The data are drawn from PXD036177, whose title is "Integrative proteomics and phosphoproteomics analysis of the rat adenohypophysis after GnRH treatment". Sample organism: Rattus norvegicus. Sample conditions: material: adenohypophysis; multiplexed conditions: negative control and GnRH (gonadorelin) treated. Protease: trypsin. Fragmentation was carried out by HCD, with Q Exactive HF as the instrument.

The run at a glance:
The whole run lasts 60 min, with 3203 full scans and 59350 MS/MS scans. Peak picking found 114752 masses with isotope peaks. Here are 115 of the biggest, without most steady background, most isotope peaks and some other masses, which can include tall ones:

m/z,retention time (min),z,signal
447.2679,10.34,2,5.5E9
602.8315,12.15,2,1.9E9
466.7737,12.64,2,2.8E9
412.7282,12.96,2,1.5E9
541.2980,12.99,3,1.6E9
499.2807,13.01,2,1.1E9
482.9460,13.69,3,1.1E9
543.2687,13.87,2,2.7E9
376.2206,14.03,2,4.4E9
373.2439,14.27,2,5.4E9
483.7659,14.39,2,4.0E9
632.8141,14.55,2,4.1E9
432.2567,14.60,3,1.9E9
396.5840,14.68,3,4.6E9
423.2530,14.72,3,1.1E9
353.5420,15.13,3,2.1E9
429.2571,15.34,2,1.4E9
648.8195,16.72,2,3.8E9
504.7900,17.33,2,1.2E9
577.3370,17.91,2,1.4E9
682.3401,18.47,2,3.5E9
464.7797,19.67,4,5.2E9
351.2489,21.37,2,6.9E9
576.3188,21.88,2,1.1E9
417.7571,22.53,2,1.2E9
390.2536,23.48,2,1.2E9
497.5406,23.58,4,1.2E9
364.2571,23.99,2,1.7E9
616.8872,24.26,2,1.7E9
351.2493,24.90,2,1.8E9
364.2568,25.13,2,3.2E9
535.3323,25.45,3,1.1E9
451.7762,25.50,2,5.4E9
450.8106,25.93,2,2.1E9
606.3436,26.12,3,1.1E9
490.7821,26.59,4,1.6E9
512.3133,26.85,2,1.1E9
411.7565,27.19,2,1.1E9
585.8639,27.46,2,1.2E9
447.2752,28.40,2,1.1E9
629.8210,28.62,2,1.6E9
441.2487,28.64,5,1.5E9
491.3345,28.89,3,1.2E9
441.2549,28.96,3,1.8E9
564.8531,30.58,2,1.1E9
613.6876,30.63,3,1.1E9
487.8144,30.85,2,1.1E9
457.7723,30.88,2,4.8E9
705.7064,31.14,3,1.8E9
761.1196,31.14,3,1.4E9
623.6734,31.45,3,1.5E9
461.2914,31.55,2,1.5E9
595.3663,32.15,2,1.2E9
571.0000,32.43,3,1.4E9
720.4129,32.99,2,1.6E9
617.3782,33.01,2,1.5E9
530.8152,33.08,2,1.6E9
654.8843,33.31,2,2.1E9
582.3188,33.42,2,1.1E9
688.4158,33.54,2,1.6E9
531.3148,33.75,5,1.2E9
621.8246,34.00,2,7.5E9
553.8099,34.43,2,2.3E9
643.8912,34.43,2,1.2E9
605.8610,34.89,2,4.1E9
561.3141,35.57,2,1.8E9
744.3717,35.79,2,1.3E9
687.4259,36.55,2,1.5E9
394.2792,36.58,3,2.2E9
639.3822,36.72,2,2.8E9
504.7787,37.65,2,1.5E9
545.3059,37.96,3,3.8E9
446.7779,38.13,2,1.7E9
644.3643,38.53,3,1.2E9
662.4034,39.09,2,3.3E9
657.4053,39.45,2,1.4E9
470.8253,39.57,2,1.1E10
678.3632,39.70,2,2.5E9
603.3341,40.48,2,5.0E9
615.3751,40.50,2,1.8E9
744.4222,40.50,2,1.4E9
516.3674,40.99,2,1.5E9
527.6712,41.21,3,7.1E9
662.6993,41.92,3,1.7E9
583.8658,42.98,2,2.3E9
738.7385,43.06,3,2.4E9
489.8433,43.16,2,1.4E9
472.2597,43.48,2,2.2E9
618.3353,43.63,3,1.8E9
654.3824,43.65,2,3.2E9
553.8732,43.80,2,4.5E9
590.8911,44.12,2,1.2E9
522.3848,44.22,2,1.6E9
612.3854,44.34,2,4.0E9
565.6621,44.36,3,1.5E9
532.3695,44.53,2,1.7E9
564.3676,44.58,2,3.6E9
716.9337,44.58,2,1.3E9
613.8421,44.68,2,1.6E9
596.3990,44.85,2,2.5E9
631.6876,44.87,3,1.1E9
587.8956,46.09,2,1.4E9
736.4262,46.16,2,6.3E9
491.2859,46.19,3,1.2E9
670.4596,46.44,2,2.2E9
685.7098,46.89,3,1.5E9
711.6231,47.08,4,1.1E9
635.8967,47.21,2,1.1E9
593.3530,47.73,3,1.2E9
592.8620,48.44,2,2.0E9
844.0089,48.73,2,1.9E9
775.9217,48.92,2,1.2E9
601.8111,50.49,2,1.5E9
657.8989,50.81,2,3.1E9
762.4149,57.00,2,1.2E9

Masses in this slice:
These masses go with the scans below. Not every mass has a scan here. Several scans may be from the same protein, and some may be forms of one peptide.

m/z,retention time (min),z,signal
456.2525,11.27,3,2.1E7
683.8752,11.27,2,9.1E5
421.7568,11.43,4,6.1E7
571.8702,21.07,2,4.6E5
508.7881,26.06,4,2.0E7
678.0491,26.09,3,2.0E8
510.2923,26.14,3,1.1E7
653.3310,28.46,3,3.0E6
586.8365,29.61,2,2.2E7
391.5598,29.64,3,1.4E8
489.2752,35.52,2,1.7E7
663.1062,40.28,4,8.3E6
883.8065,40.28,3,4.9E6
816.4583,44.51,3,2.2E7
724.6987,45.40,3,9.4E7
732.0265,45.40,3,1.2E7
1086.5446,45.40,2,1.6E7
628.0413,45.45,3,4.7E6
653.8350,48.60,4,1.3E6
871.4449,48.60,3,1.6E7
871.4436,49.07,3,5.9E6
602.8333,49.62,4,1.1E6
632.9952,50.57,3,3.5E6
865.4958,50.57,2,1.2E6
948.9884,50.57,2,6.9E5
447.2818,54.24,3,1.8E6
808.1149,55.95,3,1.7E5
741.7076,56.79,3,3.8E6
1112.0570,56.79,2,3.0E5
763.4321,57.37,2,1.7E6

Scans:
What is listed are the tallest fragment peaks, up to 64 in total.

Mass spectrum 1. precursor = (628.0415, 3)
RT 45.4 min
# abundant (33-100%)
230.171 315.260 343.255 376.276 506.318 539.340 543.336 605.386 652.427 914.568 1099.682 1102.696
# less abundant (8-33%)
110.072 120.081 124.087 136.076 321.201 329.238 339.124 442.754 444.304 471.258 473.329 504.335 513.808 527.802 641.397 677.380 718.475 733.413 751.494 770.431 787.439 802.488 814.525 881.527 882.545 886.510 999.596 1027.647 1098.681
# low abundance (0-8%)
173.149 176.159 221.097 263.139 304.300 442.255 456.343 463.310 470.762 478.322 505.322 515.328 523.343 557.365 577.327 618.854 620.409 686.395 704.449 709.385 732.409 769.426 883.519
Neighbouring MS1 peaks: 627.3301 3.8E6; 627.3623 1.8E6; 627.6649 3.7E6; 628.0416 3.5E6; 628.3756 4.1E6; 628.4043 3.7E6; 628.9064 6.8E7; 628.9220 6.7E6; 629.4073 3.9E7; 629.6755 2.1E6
Identified fragments: 230.171 is intact tag, 343.255 is b1, 376.276 is y1, 315.260 is a1, 539.340 is y7-H2O++, 886.510 is b6, 504.335 is y2, 110.072 is immonium H, 641.397 is y3, 770.431 is y4, 321.201 is y3++, 999.596 is b7, 787.439 is b5, 686.395 is b4, 456.343 is b2, 883.519 is y5, 769.426 is b5-H2O
Putative peptide: (tmt)-LLDDTVLLEHQK(tmt)
Est. probability: 99%
From: Condensin-2 complex subunit D3 (Ncapd3, A0A140UHX3)

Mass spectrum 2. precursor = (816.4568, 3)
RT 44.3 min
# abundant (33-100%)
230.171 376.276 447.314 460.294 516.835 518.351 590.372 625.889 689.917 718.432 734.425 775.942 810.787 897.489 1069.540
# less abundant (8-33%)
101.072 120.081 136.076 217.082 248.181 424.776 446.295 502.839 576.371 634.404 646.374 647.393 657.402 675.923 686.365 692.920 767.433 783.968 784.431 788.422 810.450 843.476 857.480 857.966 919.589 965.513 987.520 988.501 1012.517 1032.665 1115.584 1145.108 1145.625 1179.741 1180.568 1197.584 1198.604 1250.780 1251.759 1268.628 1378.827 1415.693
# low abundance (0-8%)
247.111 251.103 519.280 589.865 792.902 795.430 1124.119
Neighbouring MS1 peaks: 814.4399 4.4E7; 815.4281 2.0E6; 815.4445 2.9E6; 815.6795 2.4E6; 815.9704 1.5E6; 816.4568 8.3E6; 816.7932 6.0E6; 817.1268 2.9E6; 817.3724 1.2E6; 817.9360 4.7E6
Identified fragments: 590.372 is b6++, 516.835 is b5++, 734.425 is y5, 625.889 is b7++, 775.942 is b10++, 897.489 is y6, 689.917 is b8++, 1069.540 is y8, 376.276 is y1, 518.351 is y3, 447.314 is y2, 230.171 is intact tag, 460.294 is b4++, 810.787 is precursor-NH3+++, 718.432 is b9++, 1012.517 is y7, 857.480 is b11++, 647.393 is y4, 1268.628 is y10, 1032.665 is b5, 1250.780 is b7, 1197.584 is y9, 1179.741 is b6, 136.076 is immonium Y, 919.589 is b4, 120.081 is immonium F, 101.072 is immonium Q, 1378.827 is b8, 1180.568 is y9-NH3, 424.776 is b3++, 810.450 is precursor-H2O+++, 217.082 is internal-SE, 965.513 is b13++, 767.433 is b10-NH3++, 1415.693 is y11, 251.103 is internal-YS
Putative peptide: (tmt)-K(tmt)FNALFAQGN(deam)YSEAAK(tmt)
Est. probability: 99%
From: Clathrin heavy chain 1 (Cltc, P11442)

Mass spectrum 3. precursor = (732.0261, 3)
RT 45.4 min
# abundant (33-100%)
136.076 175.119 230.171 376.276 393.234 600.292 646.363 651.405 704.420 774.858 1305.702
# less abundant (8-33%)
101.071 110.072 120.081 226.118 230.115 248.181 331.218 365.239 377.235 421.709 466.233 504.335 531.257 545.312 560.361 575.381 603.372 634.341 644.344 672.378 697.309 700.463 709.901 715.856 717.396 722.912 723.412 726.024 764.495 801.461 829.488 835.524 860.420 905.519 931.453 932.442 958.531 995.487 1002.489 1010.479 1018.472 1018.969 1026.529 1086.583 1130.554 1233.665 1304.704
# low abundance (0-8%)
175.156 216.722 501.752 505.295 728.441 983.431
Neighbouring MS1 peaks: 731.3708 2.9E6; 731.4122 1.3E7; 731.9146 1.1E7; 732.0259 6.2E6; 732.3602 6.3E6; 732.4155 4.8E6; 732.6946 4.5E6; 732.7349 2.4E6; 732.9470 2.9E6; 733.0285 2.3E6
Identified fragments: 230.171 is intact tag, 646.363 is b4, 774.858 is y13++, 600.292 is y10++, 175.119 is y1, 136.076 is immonium Y, 801.461 is y7, 726.024 is precursor-H2O+++, 995.487 is b7, 120.081 is immonium F, 717.396 is b5, 101.071 is immonium Q, 331.218 is b1
Putative peptide: (tmt)-TSIDAYDNFDNISLAQR + a sodium ion in place of a proton (+21.982 Da) (site open)
Est. probability: 40%
From: Clathrin heavy chain 1 (Cltc, P11442), if the peptide is right

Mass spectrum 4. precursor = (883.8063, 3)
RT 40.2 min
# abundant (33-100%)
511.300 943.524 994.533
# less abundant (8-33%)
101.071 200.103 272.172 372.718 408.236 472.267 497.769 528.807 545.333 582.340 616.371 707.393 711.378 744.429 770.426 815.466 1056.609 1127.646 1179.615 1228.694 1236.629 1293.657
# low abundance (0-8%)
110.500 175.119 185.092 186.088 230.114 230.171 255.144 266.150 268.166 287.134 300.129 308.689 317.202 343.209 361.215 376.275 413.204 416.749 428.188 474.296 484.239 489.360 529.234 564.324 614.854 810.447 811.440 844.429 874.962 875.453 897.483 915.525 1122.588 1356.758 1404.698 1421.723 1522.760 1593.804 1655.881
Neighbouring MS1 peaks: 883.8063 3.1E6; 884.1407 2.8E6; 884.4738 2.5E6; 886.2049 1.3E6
Identified fragments: 994.533 is y10, 943.524 is b7, 511.300 is y5, 744.429 is b5, 1293.657 is y14, 272.172 is y2, 1056.609 is b8, 815.466 is b6, 582.340 is y6, 1127.646 is b9, 616.371 is b4, 711.378 is y7, 545.333 is b3, 200.103 is internal-AQ, 1236.629 is y13, 497.769 is y10++, 101.071 is immonium Q, 1179.615 is y12, 1228.694 is b10, 230.171 is intact tag, 230.114 is internal-TQ, 1421.723 is y15, 897.483 is y9, 1522.760 is y16, 810.447 is y8, 343.209 is y3, 1655.881 is b15, 484.239 is internal-PSVEA, 474.296 is b2, 175.119 is y1, 186.088 is internal-QG, 413.204 is internal-PSVE, 300.129 is internal-QGGG, 361.215 is b1, 185.092 is internal-PS, 1404.698 is y15-NH3, 255.144 is y2-NH3, 287.134 is internal-TQG, 1593.804 is y17, 1122.588 is y11, 915.525 is a7, 1356.758 is b11
Putative peptide: (tmt)-MLAAQAQLATQGGGQPSVEAPAAPR
Est. probability: 99%
From: Mitochondrial glutamate carrier 1 (Slc25a22, A0A0G2K5L2)

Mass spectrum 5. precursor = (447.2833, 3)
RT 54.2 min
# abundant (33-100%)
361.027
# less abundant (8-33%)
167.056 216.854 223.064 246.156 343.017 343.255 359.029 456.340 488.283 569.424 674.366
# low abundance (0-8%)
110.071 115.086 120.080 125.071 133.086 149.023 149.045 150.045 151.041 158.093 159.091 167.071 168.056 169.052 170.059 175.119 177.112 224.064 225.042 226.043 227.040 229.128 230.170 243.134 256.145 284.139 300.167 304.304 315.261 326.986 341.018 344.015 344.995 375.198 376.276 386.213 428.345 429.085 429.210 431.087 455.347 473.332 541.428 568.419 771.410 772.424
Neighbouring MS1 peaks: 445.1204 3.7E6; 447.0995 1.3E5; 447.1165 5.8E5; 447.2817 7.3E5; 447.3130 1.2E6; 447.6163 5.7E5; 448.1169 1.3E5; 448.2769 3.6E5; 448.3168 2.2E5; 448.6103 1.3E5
Identified fragments: 456.340 is b2, 569.424 is b3, 488.283 is y4, 343.255 is b1, 246.156 is y2, 674.366 is y5, 230.170 is intact tag, 375.198 is y3, 175.119 is y1, 771.410 is y6, 428.345 is a2, 541.428 is a3, 159.091 is immonium W, 315.261 is a1, 386.213 is y6++, 158.093 is y1-NH3, 229.128 is y2-NH3
Putative peptide: (tmt)-LLLPWLEAR
Est. probability: 99%
From: Clathrin heavy chain 1 (Cltc, P11442)

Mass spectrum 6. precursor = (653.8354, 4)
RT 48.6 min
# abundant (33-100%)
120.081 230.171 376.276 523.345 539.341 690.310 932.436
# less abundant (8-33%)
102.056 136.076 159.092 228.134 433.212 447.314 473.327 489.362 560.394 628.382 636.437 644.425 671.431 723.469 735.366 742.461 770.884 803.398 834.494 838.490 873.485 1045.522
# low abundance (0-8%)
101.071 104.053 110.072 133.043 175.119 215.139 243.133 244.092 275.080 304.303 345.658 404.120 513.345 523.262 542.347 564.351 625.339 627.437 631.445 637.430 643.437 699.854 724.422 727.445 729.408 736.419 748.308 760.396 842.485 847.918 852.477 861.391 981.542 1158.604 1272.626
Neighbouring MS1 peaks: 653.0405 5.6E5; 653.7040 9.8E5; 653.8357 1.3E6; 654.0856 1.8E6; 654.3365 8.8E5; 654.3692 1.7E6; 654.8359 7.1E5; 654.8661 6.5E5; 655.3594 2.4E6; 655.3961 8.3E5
Identified fragments: 376.276 is y1, 523.345 is y2, 932.436 is b6, 230.171 is intact tag, 120.081 is immonium F, 690.310 is b4, 1045.522 is b7, 636.437 is y3, 838.490 is y5, 803.398 is b5, 102.056 is immonium E, 723.469 is y4, 228.134 is internal-IN, 133.043 is immonium C(cam), 1158.604 is b8, 244.092 is internal-NE, 243.133 is internal-LE, 101.071 is immonium Q, 215.139 is internal-LE-CO, 275.080 is internal-C(cam)N
Putative peptide: (tmt)-GQC(cam)DLELINVC(cam)NEN(deam)SLFK(tmt)
Est. probability: 90%
From: Clathrin heavy chain 1 (Cltc, P11442)

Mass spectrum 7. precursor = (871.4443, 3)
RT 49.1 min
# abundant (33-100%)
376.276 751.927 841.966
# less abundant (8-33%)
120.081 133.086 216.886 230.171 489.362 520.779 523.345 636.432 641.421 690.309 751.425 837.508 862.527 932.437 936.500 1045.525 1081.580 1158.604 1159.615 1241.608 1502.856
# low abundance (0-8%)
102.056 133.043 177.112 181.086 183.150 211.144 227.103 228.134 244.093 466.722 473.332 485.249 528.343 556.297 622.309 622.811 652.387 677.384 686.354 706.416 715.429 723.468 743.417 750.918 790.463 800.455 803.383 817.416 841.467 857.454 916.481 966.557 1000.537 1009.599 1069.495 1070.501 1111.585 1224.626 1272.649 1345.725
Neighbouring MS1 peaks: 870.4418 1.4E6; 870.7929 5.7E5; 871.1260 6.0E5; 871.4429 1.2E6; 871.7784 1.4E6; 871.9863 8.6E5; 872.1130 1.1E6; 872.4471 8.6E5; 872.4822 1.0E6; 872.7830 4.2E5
The same neutral mass as scan 6, in a different charge state. A modification may sit on another residue here, which would move the fragments between the two sites. The peaks in common include that scan's b5, b6, b7, b8, y1, y2, y3 and y4.
Identified fragments: 376.276 is y1, 523.345 is y2, 932.437 is b6, 230.171 is intact tag, 1045.525 is b7, 1241.608 is y8, 837.508 is y5, 1159.615 is b8 isotope, 1081.580 is y7, 690.309 is b4, 1158.604 is b8, 120.081 is immonium F, 636.432 is y3, 1272.649 is b9, 723.468 is y4, 803.383 is b5, 102.056 is immonium E, 966.557 is y6, 133.043 is immonium C(cam)
Putative peptide: (tmt)-GQC(cam)DLELINVC(cam)N(deam)ENSLFK(tmt)
Est. probability: 98%
From: Clathrin heavy chain 1 (Cltc, P11442)

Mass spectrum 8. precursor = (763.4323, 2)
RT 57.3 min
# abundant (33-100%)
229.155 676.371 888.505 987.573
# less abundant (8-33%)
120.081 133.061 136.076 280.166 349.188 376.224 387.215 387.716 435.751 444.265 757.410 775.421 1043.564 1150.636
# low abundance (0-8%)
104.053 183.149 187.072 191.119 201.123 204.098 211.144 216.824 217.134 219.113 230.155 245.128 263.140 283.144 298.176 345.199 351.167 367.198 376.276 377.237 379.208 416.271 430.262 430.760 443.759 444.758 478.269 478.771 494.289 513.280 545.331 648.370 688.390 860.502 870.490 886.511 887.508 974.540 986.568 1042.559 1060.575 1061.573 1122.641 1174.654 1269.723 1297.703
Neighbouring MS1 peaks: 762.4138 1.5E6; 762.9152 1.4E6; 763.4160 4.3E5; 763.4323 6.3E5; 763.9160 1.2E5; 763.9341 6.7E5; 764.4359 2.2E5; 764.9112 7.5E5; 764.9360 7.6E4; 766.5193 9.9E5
Identified fragments: 229.155 is y2, 888.505 is b6, 987.573 is b7, 120.081 is immonium F, 775.421 is b5, 444.265 is b2, 136.076 is immonium Y, 1150.636 is b8, 757.410 is b5-H2O, 376.224 is y3, 688.390 is b4, 1297.703 is b9, 870.490 is b6-H2O, 345.199 is b1, 211.144 is y2-H2O, 245.128 is internal-PF, 1122.641 is a8, 217.134 is internal-PF-CO, 416.271 is a2, 263.140 is internal-VY, 201.123 is internal-SI
Putative peptide: (tmt)-DVPFSIVYFPL
Est. probability: 99%
From: Mitochondrial glutamate carrier 1 (Slc25a22, A0A0G2K5L2)

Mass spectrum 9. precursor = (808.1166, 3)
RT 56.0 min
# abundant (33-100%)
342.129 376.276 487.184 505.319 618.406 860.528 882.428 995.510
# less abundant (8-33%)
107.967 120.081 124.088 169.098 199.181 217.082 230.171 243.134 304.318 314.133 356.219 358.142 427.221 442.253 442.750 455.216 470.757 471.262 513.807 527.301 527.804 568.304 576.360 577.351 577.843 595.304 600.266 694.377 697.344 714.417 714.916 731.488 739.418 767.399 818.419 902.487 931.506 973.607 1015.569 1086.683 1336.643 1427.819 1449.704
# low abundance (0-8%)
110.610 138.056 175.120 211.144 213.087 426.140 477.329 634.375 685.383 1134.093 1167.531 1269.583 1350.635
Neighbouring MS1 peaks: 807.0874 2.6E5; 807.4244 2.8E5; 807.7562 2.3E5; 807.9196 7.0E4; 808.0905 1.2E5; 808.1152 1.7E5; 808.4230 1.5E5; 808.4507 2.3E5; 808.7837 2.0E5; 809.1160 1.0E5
Identified fragments: 995.510 is b7, 505.319 is y2, 376.276 is y1, 342.129 is internal-PN(deam)E, 882.428 is b6, 618.406 is y3, 860.528 is y5, 230.171 is intact tag, 455.216 is internal-LPN(deam)E, 731.488 is y4, 973.607 is y6, 243.134 is internal-EL, 697.344 is internal-PN(deam)ELIE, 120.081 is immonium F, 714.916 is y10++ isotope, 1427.819 is y10, 1086.683 is y7, 1336.643 is b10, 931.506 is b7-CH4SO, 714.417 is y10++, 356.219 is internal-ELI, 1449.704 is b11, 767.399 is b5, 595.304 is b3, 213.087 is internal-PN(deam), 211.144 is internal-LP
Putative peptide: (tmt)-AFM(ox)TADLPN(deam)ELIELLEK(tmt)
Est. probability: 95%
From: Clathrin heavy chain 1 (Cltc, P11442)

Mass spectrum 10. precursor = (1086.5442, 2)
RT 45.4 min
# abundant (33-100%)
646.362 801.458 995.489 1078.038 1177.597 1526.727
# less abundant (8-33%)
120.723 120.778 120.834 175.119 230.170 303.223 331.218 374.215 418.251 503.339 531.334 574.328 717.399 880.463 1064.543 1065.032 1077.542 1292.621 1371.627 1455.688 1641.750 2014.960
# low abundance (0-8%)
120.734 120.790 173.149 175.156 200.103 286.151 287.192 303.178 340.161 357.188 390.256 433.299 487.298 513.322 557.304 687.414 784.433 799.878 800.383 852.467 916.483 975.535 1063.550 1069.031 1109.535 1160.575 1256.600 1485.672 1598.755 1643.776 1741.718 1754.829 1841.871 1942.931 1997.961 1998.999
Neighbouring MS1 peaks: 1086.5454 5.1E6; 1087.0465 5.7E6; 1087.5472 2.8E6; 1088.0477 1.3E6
Identified fragments: 646.362 is b4, 801.458 is y7, 1078.038 is precursor-NH3++, 1177.597 is y10, 995.489 is b7, 1526.727 is y13, 230.170 is intact tag, 331.218 is b1, 175.119 is y1, 1371.627 is b10, 418.251 is b2, 717.399 is b5, 1077.542 is precursor-H2O++, 531.334 is b3, 880.463 is b6, 574.328 is y5, 1641.750 is y14, 1292.621 is y11, 374.215 is y3, 1455.688 is y12, 503.339 is a3, 303.223 is a1, 1841.871 is y16, 1109.535 is b8, 357.188 is y3-NH3, 916.483 is y8, 1063.550 is y9, 286.151 is y2-NH3, 1485.672 is b11, 303.178 is y2, 487.298 is y4, 1598.755 is b12, 1256.600 is b9, 687.414 is y6, 1997.961 is b16, 784.433 is y7-NH3, 1160.575 is y10-NH3, 1754.829 is y15, 852.467 is a6, 513.322 is b3-H2O, 200.103 is internal-AQ, 390.256 is a2, 557.304 is y5-NH3
Putative peptide: (tmt)-TSIDAYDNFDNISLAQR
Est. probability: 99%
From: Clathrin heavy chain 1 (Cltc, P11442)

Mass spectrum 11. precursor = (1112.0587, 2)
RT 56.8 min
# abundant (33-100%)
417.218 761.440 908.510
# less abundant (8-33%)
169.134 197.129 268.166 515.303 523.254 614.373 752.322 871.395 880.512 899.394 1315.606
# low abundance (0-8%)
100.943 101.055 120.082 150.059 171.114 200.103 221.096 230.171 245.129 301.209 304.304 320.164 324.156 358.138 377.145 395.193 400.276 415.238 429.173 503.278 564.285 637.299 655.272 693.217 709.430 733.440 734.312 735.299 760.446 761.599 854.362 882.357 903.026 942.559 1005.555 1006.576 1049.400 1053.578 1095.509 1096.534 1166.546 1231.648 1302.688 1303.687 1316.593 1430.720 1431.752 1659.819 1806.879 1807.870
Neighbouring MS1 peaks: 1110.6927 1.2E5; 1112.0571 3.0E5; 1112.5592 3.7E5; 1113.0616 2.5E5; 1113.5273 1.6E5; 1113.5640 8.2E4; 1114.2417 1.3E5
Identified fragments: 908.510 is b6, 761.440 is b5, 417.218 is y4, 197.129 is internal-PV, 169.134 is internal-PV-CO, 515.303 is b3, 614.373 is b4, 268.166 is internal-PVA, 880.512 is a6, 1315.606 is y12, 523.254 is internal-PPEAQ, 1231.648 is b9, 324.156 is internal-PPE, 120.082 is immonium F, 221.096 is y2, 1807.870 is b14 isotope, 1659.819 is b13, 395.193 is internal-PPEA, 637.299 is internal-PPEAQN, 733.440 is a5, 400.276 is b2, 1005.555 is b7, 1806.879 is b14, 301.209 is b1, 564.285 is y5, 358.138 is internal-QND, 429.173 is internal-AQND, 1303.687 is b10 isotope, 245.129 is internal-FP, 230.171 is intact tag, 377.145 is internal-NDF, 1302.688 is b10, 415.238 is internal-FPVA, 655.272 is internal-PEAQND, 150.059 is y1, 320.164 is y3, 200.103 is internal-AQ, 171.114 is internal-VA
Putative peptide: (tmt)-AVDVFFPPEAQNDFPVAM
Est. probability: 99%
From: Clathrin heavy chain 1 (Cltc, P11442)

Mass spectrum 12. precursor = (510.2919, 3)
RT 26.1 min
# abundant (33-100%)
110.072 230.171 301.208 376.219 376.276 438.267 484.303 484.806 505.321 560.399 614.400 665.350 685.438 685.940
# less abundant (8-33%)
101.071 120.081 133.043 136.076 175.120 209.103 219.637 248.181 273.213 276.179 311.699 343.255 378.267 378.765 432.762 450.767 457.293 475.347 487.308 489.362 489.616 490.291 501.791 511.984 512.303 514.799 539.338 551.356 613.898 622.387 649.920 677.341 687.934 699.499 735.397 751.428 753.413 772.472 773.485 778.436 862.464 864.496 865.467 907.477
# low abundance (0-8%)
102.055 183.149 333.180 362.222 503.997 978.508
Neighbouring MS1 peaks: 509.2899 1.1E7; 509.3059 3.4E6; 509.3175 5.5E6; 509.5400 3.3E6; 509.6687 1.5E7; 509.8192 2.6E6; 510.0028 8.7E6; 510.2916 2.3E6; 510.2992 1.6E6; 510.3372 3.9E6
Identified fragments: 376.276 is y1, 230.171 is intact tag, 438.267 is b2, 665.350 is y3, 110.072 is immonium H, 505.321 is y2, 376.219 is b5++, 301.208 is b1, 311.699 is b4++, 276.179 is b3++, 751.428 is b5, 551.356 is b3, 273.213 is a1, 622.387 is b4, 778.436 is y4, 133.043 is immonium C(cam), 907.477 is y5, 219.637 is b2++, 487.308 is y2-H2O, 432.762 is b6++, 102.055 is immonium E, 978.508 is y6, 333.180 is y3++
Putative peptide: (tmt)-AHIAQ(deam)LC(cam)EK(tmt)
Est. probability: 99%
From: Clathrin heavy chain 1 (Cltc, P11442)

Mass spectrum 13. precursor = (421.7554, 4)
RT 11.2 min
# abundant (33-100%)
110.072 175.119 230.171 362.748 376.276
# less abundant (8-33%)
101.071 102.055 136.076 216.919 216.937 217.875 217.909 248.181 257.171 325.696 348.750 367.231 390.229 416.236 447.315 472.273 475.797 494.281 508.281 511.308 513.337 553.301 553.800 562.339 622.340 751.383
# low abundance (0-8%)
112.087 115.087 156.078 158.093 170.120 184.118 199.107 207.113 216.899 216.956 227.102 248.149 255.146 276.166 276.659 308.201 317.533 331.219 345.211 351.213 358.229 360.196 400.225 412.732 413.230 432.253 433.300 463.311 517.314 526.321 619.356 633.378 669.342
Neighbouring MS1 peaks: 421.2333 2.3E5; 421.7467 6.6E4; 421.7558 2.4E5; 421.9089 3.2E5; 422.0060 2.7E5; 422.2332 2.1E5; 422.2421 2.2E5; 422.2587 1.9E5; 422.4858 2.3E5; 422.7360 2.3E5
Identified fragments: 376.276 is y1, 110.072 is immonium H, 230.171 is intact tag, 362.748 is b2++, 447.315 is y2, 562.339 is y3, 102.055 is immonium E, 475.797 is b4++, 526.321 is b5++, 413.230 is b7+++, 351.213 is b5+++, 517.314 is b5-H2O++, 619.356 is b7++, 317.533 is b4+++, 633.378 is y4
Putative peptide: (tmt)-K(tmt)HPETADAK(tmt)
Est. probability: 95%
From: Trans-Golgi network integral membrane protein TGN38 (Ttgn1, P19814)

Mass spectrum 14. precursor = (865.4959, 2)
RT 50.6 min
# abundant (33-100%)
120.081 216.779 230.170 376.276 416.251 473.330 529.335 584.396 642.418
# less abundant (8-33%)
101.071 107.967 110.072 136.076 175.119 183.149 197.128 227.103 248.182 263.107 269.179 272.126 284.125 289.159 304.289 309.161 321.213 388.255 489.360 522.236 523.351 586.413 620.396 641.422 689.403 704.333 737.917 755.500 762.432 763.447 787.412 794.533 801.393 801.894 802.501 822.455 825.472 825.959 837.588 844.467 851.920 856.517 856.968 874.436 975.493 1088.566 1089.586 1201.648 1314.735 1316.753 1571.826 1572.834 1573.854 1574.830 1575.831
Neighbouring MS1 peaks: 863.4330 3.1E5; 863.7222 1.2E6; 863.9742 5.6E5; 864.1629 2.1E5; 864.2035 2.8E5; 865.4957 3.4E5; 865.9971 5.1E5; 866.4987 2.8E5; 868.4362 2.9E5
Identified fragments: 230.170 is intact tag, 416.251 is b1, 529.335 is b2, 642.418 is b3, 175.119 is y1, 975.493 is y9, 1314.735 is y12, 1201.648 is y11, 874.436 is y8, 755.500 is b4, 1088.566 is y10, 856.968 is precursor-NH3++, 388.255 is a1, 101.071 is immonium Q, 704.333 is y6, 289.159 is y2
Putative peptide: (tmt)-WLLLTGISAQQ(deam)NR
Est. probability: 55%
Other possibilities: (tmt)-WLLLTGISAQ(deam)QNR (35%); (tmt)-WLLLTGISAQQN(deam)R (5%)
From: Clathrin heavy chain 1 (Cltc, P11442)

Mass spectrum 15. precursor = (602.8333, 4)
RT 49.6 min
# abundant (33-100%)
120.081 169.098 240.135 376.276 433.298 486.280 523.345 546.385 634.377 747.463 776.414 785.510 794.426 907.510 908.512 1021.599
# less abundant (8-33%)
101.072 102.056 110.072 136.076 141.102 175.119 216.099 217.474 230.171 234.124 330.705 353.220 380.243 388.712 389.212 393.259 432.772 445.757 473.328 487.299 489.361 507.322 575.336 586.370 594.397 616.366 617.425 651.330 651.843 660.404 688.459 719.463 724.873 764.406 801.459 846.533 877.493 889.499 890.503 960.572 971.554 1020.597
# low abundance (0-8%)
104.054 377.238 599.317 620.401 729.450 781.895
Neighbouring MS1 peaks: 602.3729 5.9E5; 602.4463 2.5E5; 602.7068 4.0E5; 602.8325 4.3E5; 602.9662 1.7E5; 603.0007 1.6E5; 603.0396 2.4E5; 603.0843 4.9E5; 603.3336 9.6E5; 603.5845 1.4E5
Identified fragments: 376.276 is y1, 634.377 is b4, 120.081 is immonium F, 747.463 is b5, 523.345 is y2, 486.280 is y6++, 230.171 is intact tag, 660.404 is y3, 971.554 is y6, 616.366 is b4-H2O, 846.533 is b6, 330.705 is y3++, 380.243 is y4++, 110.072 is immonium H, 719.463 is a5, 724.873 is y10++, 960.572 is b7, 101.072 is immonium Q, 729.450 is b5-H2O, 781.895 is y11++, 377.238 is b1
Putative peptide: (tmt)-FLGSIVNFSQDPDVHFK(tmt)
Est. probability: 99%
From: Clathrin heavy chain 1 (Cltc, P11442)

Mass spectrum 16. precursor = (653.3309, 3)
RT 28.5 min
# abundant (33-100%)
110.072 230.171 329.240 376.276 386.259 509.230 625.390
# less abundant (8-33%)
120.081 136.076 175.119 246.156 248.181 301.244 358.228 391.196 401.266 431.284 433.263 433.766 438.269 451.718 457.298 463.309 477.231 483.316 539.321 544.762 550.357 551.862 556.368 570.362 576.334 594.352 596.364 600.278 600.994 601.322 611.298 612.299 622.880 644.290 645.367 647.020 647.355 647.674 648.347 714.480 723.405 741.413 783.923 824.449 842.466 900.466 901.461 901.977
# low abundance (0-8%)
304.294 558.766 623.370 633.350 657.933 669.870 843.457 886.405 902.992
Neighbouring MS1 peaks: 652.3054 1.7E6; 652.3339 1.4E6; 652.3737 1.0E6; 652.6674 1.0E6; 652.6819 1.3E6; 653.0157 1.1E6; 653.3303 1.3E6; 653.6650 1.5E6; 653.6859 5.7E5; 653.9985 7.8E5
Identified fragments: 376.276 is y1, 230.171 is intact tag, 509.230 is b7++, 110.072 is immonium H, 594.352 is y2, 842.466 is y4, 120.081 is immonium F, 576.334 is y2-H2O, 600.278 is b9-H2O++, 741.413 is y3, 824.449 is y4-H2O, 438.269 is b2, 451.718 is b6++, 723.405 is y3-H2O, 539.321 is b3, 558.766 is b8++
Putative peptide: (tmt)-AHTM(ox)TDDVTFW(diox)K(tmt)
Est. probability: 90%
From: Clathrin heavy chain 1 (Cltc, P11442)

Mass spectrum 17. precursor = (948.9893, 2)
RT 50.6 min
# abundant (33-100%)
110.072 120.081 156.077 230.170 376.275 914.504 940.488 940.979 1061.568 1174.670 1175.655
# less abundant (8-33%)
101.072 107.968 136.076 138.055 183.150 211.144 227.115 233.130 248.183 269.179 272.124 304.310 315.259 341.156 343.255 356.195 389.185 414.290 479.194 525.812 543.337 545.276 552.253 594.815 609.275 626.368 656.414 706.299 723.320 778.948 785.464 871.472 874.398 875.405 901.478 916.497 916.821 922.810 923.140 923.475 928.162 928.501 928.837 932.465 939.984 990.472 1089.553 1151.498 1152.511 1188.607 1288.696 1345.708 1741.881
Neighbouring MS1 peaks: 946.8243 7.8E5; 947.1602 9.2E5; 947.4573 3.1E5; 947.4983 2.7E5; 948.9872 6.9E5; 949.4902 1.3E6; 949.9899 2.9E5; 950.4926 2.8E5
Identified fragments: 156.077 is y1, 1061.568 is b7, 110.072 is immonium H, 914.504 is b6, 1174.670 is b8, 230.170 is intact tag, 120.081 is immonium F, 940.488 is precursor-NH3++, 609.275 is y6, 227.115 is y2, 543.337 is b3, 785.464 is b5, 343.255 is b1, 1288.696 is b9, 1345.708 is b10, 656.414 is b4, 414.290 is b2, 552.253 is y5, 723.320 is y7, 315.259 is a1, 706.299 is y7-NH3, 341.156 is y3, 1741.881 is b14, 939.984 is precursor-H2O++
Putative peptide: (tmt)-LAELEEFINGPNNAH
Est. probability: 99%
From: Clathrin heavy chain 1 (Cltc, P11442)

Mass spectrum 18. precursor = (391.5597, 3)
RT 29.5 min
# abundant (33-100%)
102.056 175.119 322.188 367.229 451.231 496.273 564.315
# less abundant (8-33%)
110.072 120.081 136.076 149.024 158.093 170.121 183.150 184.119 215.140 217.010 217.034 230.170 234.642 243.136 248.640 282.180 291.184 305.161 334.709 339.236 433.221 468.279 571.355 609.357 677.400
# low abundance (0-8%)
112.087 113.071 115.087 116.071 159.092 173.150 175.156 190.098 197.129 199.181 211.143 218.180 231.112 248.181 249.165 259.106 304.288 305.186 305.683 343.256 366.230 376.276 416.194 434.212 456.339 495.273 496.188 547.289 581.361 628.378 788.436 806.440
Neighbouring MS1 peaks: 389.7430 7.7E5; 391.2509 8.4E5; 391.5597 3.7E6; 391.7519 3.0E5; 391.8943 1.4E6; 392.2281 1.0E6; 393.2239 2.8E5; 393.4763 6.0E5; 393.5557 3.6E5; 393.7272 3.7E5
Identified fragments: 496.273 is b2, 367.229 is b1, 322.188 is y2, 451.231 is y3, 564.315 is y4, 102.056 is immonium E, 175.119 is y1, 609.357 is b3, 230.170 is intact tag, 248.640 is b2++, 110.072 is immonium H, 158.093 is y1-NH3, 677.400 is y5, 184.119 is b1++, 339.236 is a1, 120.081 is immonium F, 433.221 is y3-H2O, 215.140 is internal-EL-CO, 305.161 is y2-NH3, 243.136 is internal-EL, 468.279 is a2, 112.087 is immonium R-NH3, 305.186 is b3++, 581.361 is a3, 788.436 is y6-H2O, 806.440 is y6, 547.289 is y4-NH3
Putative peptide: (tmt)-HELIEFR
Est. probability: 99%
From: Clathrin heavy chain 1 (Cltc, P11442)

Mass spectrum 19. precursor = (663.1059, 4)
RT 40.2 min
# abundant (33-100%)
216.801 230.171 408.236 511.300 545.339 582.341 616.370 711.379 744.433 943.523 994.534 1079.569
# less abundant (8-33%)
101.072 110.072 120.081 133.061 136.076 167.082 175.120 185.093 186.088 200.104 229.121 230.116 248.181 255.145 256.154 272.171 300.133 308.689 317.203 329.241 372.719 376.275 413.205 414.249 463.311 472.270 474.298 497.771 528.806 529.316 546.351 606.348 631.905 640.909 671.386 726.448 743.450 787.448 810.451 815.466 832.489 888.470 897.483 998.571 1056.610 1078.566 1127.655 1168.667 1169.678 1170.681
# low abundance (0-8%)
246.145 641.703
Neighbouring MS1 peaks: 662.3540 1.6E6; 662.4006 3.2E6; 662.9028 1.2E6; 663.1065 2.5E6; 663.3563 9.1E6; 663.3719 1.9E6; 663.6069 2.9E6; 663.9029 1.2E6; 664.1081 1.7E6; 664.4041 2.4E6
Same neutral mass as scan 4, at another charge and at about the same time. Recurring here: scan 4's y2, y5, y6, y7, y8, y9, y10 and y10++.
Identified fragments: 511.300 is y5, 994.534 is y10, 744.433 is b5, 711.379 is y7, 545.339 is b3, 943.523 is b7, 582.341 is y6, 1079.569 is y23-H2O++, 616.370 is b4, 230.171 is intact tag, 200.104 is internal-AQ, 815.466 is b6, 810.451 is y8, 101.072 is immonium Q, 897.483 is y9, 1056.610 is b8, 256.154 is y5++, 497.771 is y10++, 255.145 is y2-NH3, 272.171 is y2, 414.249 is y4, 175.120 is y1, 185.093 is internal-PS, 167.082 is internal-PS-H2O, 1127.655 is b9, 300.133 is internal-QGGG, 474.298 is b2, 229.121 is internal-VE, 186.088 is internal-QG, 230.116 is internal-TQ, 413.205 is internal-PSVE
Putative peptide: (tmt)-MLAAQAQLATQGGGQPSVEAPAAPR
Est. probability: 99%
From: Mitochondrial glutamate carrier 1 (Slc25a22, A0A0G2K5L2)

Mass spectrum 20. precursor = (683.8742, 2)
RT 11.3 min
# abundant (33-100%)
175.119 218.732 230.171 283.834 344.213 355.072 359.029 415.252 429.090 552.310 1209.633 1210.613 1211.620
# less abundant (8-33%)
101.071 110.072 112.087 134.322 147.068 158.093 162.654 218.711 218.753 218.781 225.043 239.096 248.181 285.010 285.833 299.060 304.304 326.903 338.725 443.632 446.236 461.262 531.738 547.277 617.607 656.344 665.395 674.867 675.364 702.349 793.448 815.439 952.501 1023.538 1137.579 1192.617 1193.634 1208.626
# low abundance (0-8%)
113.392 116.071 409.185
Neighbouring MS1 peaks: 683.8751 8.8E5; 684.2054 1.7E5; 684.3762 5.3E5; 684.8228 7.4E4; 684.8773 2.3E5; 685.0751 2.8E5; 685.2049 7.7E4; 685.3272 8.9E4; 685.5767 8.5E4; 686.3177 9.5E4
Identified fragments: 175.119 is y1, 230.171 is intact tag, 344.213 is b1, 552.310 is b3, 415.252 is b2, 675.364 is precursor-NH3++, 1192.617 is b9, 815.439 is y7, 952.501 is y8, 461.262 is b6++, 665.395 is b4, 793.448 is b5, 674.867 is precursor-H2O++, 110.072 is immonium H, 702.349 is y6, 1023.538 is y9, 112.087 is immonium R-NH3, 446.236 is y4, 101.071 is immonium Q, 158.093 is y1-NH3
Putative peptide: (tmt)-NAHIQQVGDR
Est. probability: 99%
From: Clathrin heavy chain 1 (Cltc, P11442)

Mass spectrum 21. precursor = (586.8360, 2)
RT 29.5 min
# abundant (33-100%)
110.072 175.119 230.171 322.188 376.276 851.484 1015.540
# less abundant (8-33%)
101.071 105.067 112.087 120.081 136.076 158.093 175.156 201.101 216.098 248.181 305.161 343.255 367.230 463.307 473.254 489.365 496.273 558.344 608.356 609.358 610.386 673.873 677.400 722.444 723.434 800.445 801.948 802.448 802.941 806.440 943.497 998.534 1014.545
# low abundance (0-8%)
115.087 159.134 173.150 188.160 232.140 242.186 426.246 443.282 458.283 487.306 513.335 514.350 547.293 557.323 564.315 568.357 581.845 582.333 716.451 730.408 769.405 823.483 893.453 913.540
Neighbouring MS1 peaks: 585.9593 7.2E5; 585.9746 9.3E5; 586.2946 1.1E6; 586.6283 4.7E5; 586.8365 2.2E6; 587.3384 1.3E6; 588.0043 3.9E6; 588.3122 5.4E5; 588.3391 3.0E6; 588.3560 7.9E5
Same neutral mass as scan 18, at another charge and at about the same time. Shared peaks include scan 18's b1, b2, b3, y1, y2, y4, y5 and y6.
Identified fragments: 230.171 is intact tag, 322.188 is y2, 175.119 is y1, 110.072 is immonium H, 851.484 is b5, 609.358 is b3, 120.081 is immonium F, 722.444 is b4, 496.273 is b2, 367.230 is b1, 158.093 is y1-NH3, 806.440 is y6, 677.400 is y5, 112.087 is immonium R-NH3, 305.161 is y2-NH3, 426.246 is b5++, 564.315 is y4, 547.293 is y4-NH3
Putative peptide: (tmt)-HELIEFR
Est. probability: 99%
From: Clathrin heavy chain 1 (Cltc, P11442)

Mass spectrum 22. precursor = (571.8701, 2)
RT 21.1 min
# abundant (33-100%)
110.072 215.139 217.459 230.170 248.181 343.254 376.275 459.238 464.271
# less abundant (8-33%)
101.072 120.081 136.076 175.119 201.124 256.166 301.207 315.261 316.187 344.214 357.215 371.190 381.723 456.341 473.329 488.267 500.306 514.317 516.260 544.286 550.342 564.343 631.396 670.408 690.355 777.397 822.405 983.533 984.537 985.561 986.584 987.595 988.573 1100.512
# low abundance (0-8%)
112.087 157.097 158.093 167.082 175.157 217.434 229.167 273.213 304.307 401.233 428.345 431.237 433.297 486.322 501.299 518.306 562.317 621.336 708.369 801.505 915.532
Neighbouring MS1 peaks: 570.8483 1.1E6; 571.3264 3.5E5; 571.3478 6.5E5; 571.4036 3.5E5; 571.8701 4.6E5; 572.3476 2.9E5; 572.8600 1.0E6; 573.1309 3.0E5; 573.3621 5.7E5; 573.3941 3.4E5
Identified fragments: 230.170 is intact tag, 376.275 is y1, 473.329 is y2, 500.306 is b4, 670.408 is b6, 301.207 is b1, 273.213 is a1
Putative peptide: (tmt)-AAGAAVPK(tmt)
Est. probability: 55%
Other possibilities: (tmt)-AAQLGPK(tmt) (5%)

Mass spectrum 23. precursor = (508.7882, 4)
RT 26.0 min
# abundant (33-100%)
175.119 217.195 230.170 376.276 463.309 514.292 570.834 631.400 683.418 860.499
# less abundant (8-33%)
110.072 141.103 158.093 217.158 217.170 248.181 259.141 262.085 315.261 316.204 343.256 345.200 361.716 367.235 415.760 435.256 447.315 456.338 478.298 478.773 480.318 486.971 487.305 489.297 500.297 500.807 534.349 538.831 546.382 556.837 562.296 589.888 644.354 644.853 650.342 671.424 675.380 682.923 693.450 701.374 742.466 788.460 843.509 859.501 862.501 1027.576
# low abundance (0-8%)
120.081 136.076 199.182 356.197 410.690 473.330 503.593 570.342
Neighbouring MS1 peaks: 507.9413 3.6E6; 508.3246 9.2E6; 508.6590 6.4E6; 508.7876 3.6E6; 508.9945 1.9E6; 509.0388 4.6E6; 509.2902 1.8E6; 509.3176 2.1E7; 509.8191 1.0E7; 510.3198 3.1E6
Identified fragments: 463.309 is y2, 514.292 is b8++, 376.276 is y1, 230.170 is intact tag, 570.834 is b9++, 631.400 is y4, 534.349 is y3, 644.853 is b10++ isotope, 644.354 is b10++, 701.374 is b11++, 316.204 is y4++, 478.773 is b7++, 435.256 is b6++, 1027.576 is b8
Putative peptide: (tmt)-RPISADSAIM(ox)NPASK(tmt)
Est. probability: 99%
From: Clathrin heavy chain 1 (Cltc, P11442)

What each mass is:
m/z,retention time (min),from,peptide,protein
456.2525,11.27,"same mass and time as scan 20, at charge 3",(tmt)-NAHIQQVGDR,Cltc
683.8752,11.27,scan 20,(tmt)-NAHIQQVGDR,Cltc
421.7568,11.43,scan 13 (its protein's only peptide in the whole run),(tmt)-K(tmt)HPETADAK(tmt),Ttgn1 (rests on one peptide)
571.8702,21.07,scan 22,(tmt)-AAGAAVPK(tmt) (uncertain),-
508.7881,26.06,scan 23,(tmt)-RPISADSAIM(ox)NPASK(tmt),Cltc
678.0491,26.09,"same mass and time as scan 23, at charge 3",(tmt)-RPISADSAIM(ox)NPASK(tmt),Cltc
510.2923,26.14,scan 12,(tmt)-AHIAQ(deam)LC(cam)EK(tmt),Cltc
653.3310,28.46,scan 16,(tmt)-AHTM(ox)TDDVTFW(diox)K(tmt),Cltc
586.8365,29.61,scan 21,(tmt)-HELIEFR,Cltc
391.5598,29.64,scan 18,(tmt)-HELIEFR,Cltc
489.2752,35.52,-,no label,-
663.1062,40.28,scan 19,(tmt)-MLAAQAQLATQGGGQPSVEAPAAPR,Slc25a22
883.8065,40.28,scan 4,(tmt)-MLAAQAQLATQGGGQPSVEAPAAPR,Slc25a22
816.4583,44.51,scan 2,(tmt)-K(tmt)FNALFAQGN(deam)YSEAAK(tmt),Cltc
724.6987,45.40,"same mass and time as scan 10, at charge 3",(tmt)-TSIDAYDNFDNISLAQR,Cltc
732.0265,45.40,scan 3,"(tmt)-TSIDAYDNFDNISLAQR, carrying a sodium ion in place of a proton (+21.982 Da) at an undetermined site (only a guess)","Cltc, if the peptide is right"
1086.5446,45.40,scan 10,(tmt)-TSIDAYDNFDNISLAQR,Cltc
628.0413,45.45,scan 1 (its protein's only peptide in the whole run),(tmt)-LLDDTVLLEHQK(tmt),Ncapd3 (rests on one peptide)
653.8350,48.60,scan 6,(tmt)-GQC(cam)DLELINVC(cam)NEN(deam)SLFK(tmt),Cltc
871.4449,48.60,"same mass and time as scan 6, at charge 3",(tmt)-GQC(cam)DLELINVC(cam)NEN(deam)SLFK(tmt),Cltc
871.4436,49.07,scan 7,(tmt)-GQC(cam)DLELINVC(cam)N(deam)ENSLFK(tmt),Cltc
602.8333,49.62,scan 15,(tmt)-FLGSIVNFSQDPDVHFK(tmt),Cltc
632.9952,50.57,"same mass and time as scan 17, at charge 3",(tmt)-LAELEEFINGPNNAH,Cltc
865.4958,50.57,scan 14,(tmt)-WLLLTGISAQQ(deam)NR (site uncertain),Cltc
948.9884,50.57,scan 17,(tmt)-LAELEEFINGPNNAH,Cltc
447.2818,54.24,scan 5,(tmt)-LLLPWLEAR,Cltc
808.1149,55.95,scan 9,(tmt)-AFM(ox)TADLPN(deam)ELIELLEK(tmt),Cltc
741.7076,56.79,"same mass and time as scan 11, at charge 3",(tmt)-AVDVFFPPEAQNDFPVAM,Cltc
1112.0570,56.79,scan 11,(tmt)-AVDVFFPPEAQNDFPVAM,Cltc
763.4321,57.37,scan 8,(tmt)-DVPFSIVYFPL,Slc25a22

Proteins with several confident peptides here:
- Scans 2, 5, 6, 7, 9, 10, 11, 12, 14, 15, 16, 17, 18, 20, 21 and 23: 14 peptides of Clathrin heavy chain 1 (Cltc, P11442). These scans cover residues 64-78, 101-112, 164-176, 247-264, 367-382, 611-619, 714-730, 857-865, 924-941, 994-1010, 1183-1204, 1482-1498 and 1502-1508 of its 1675 residues. Scan 3 may belong here too.
- Scans 4, 8 and 19: 2 peptides of Mitochondrial glutamate carrier 1 (Slc25a22, A0A0G2K5L2). These scans cover residues 143-167 and 197-207 of its 323 residues.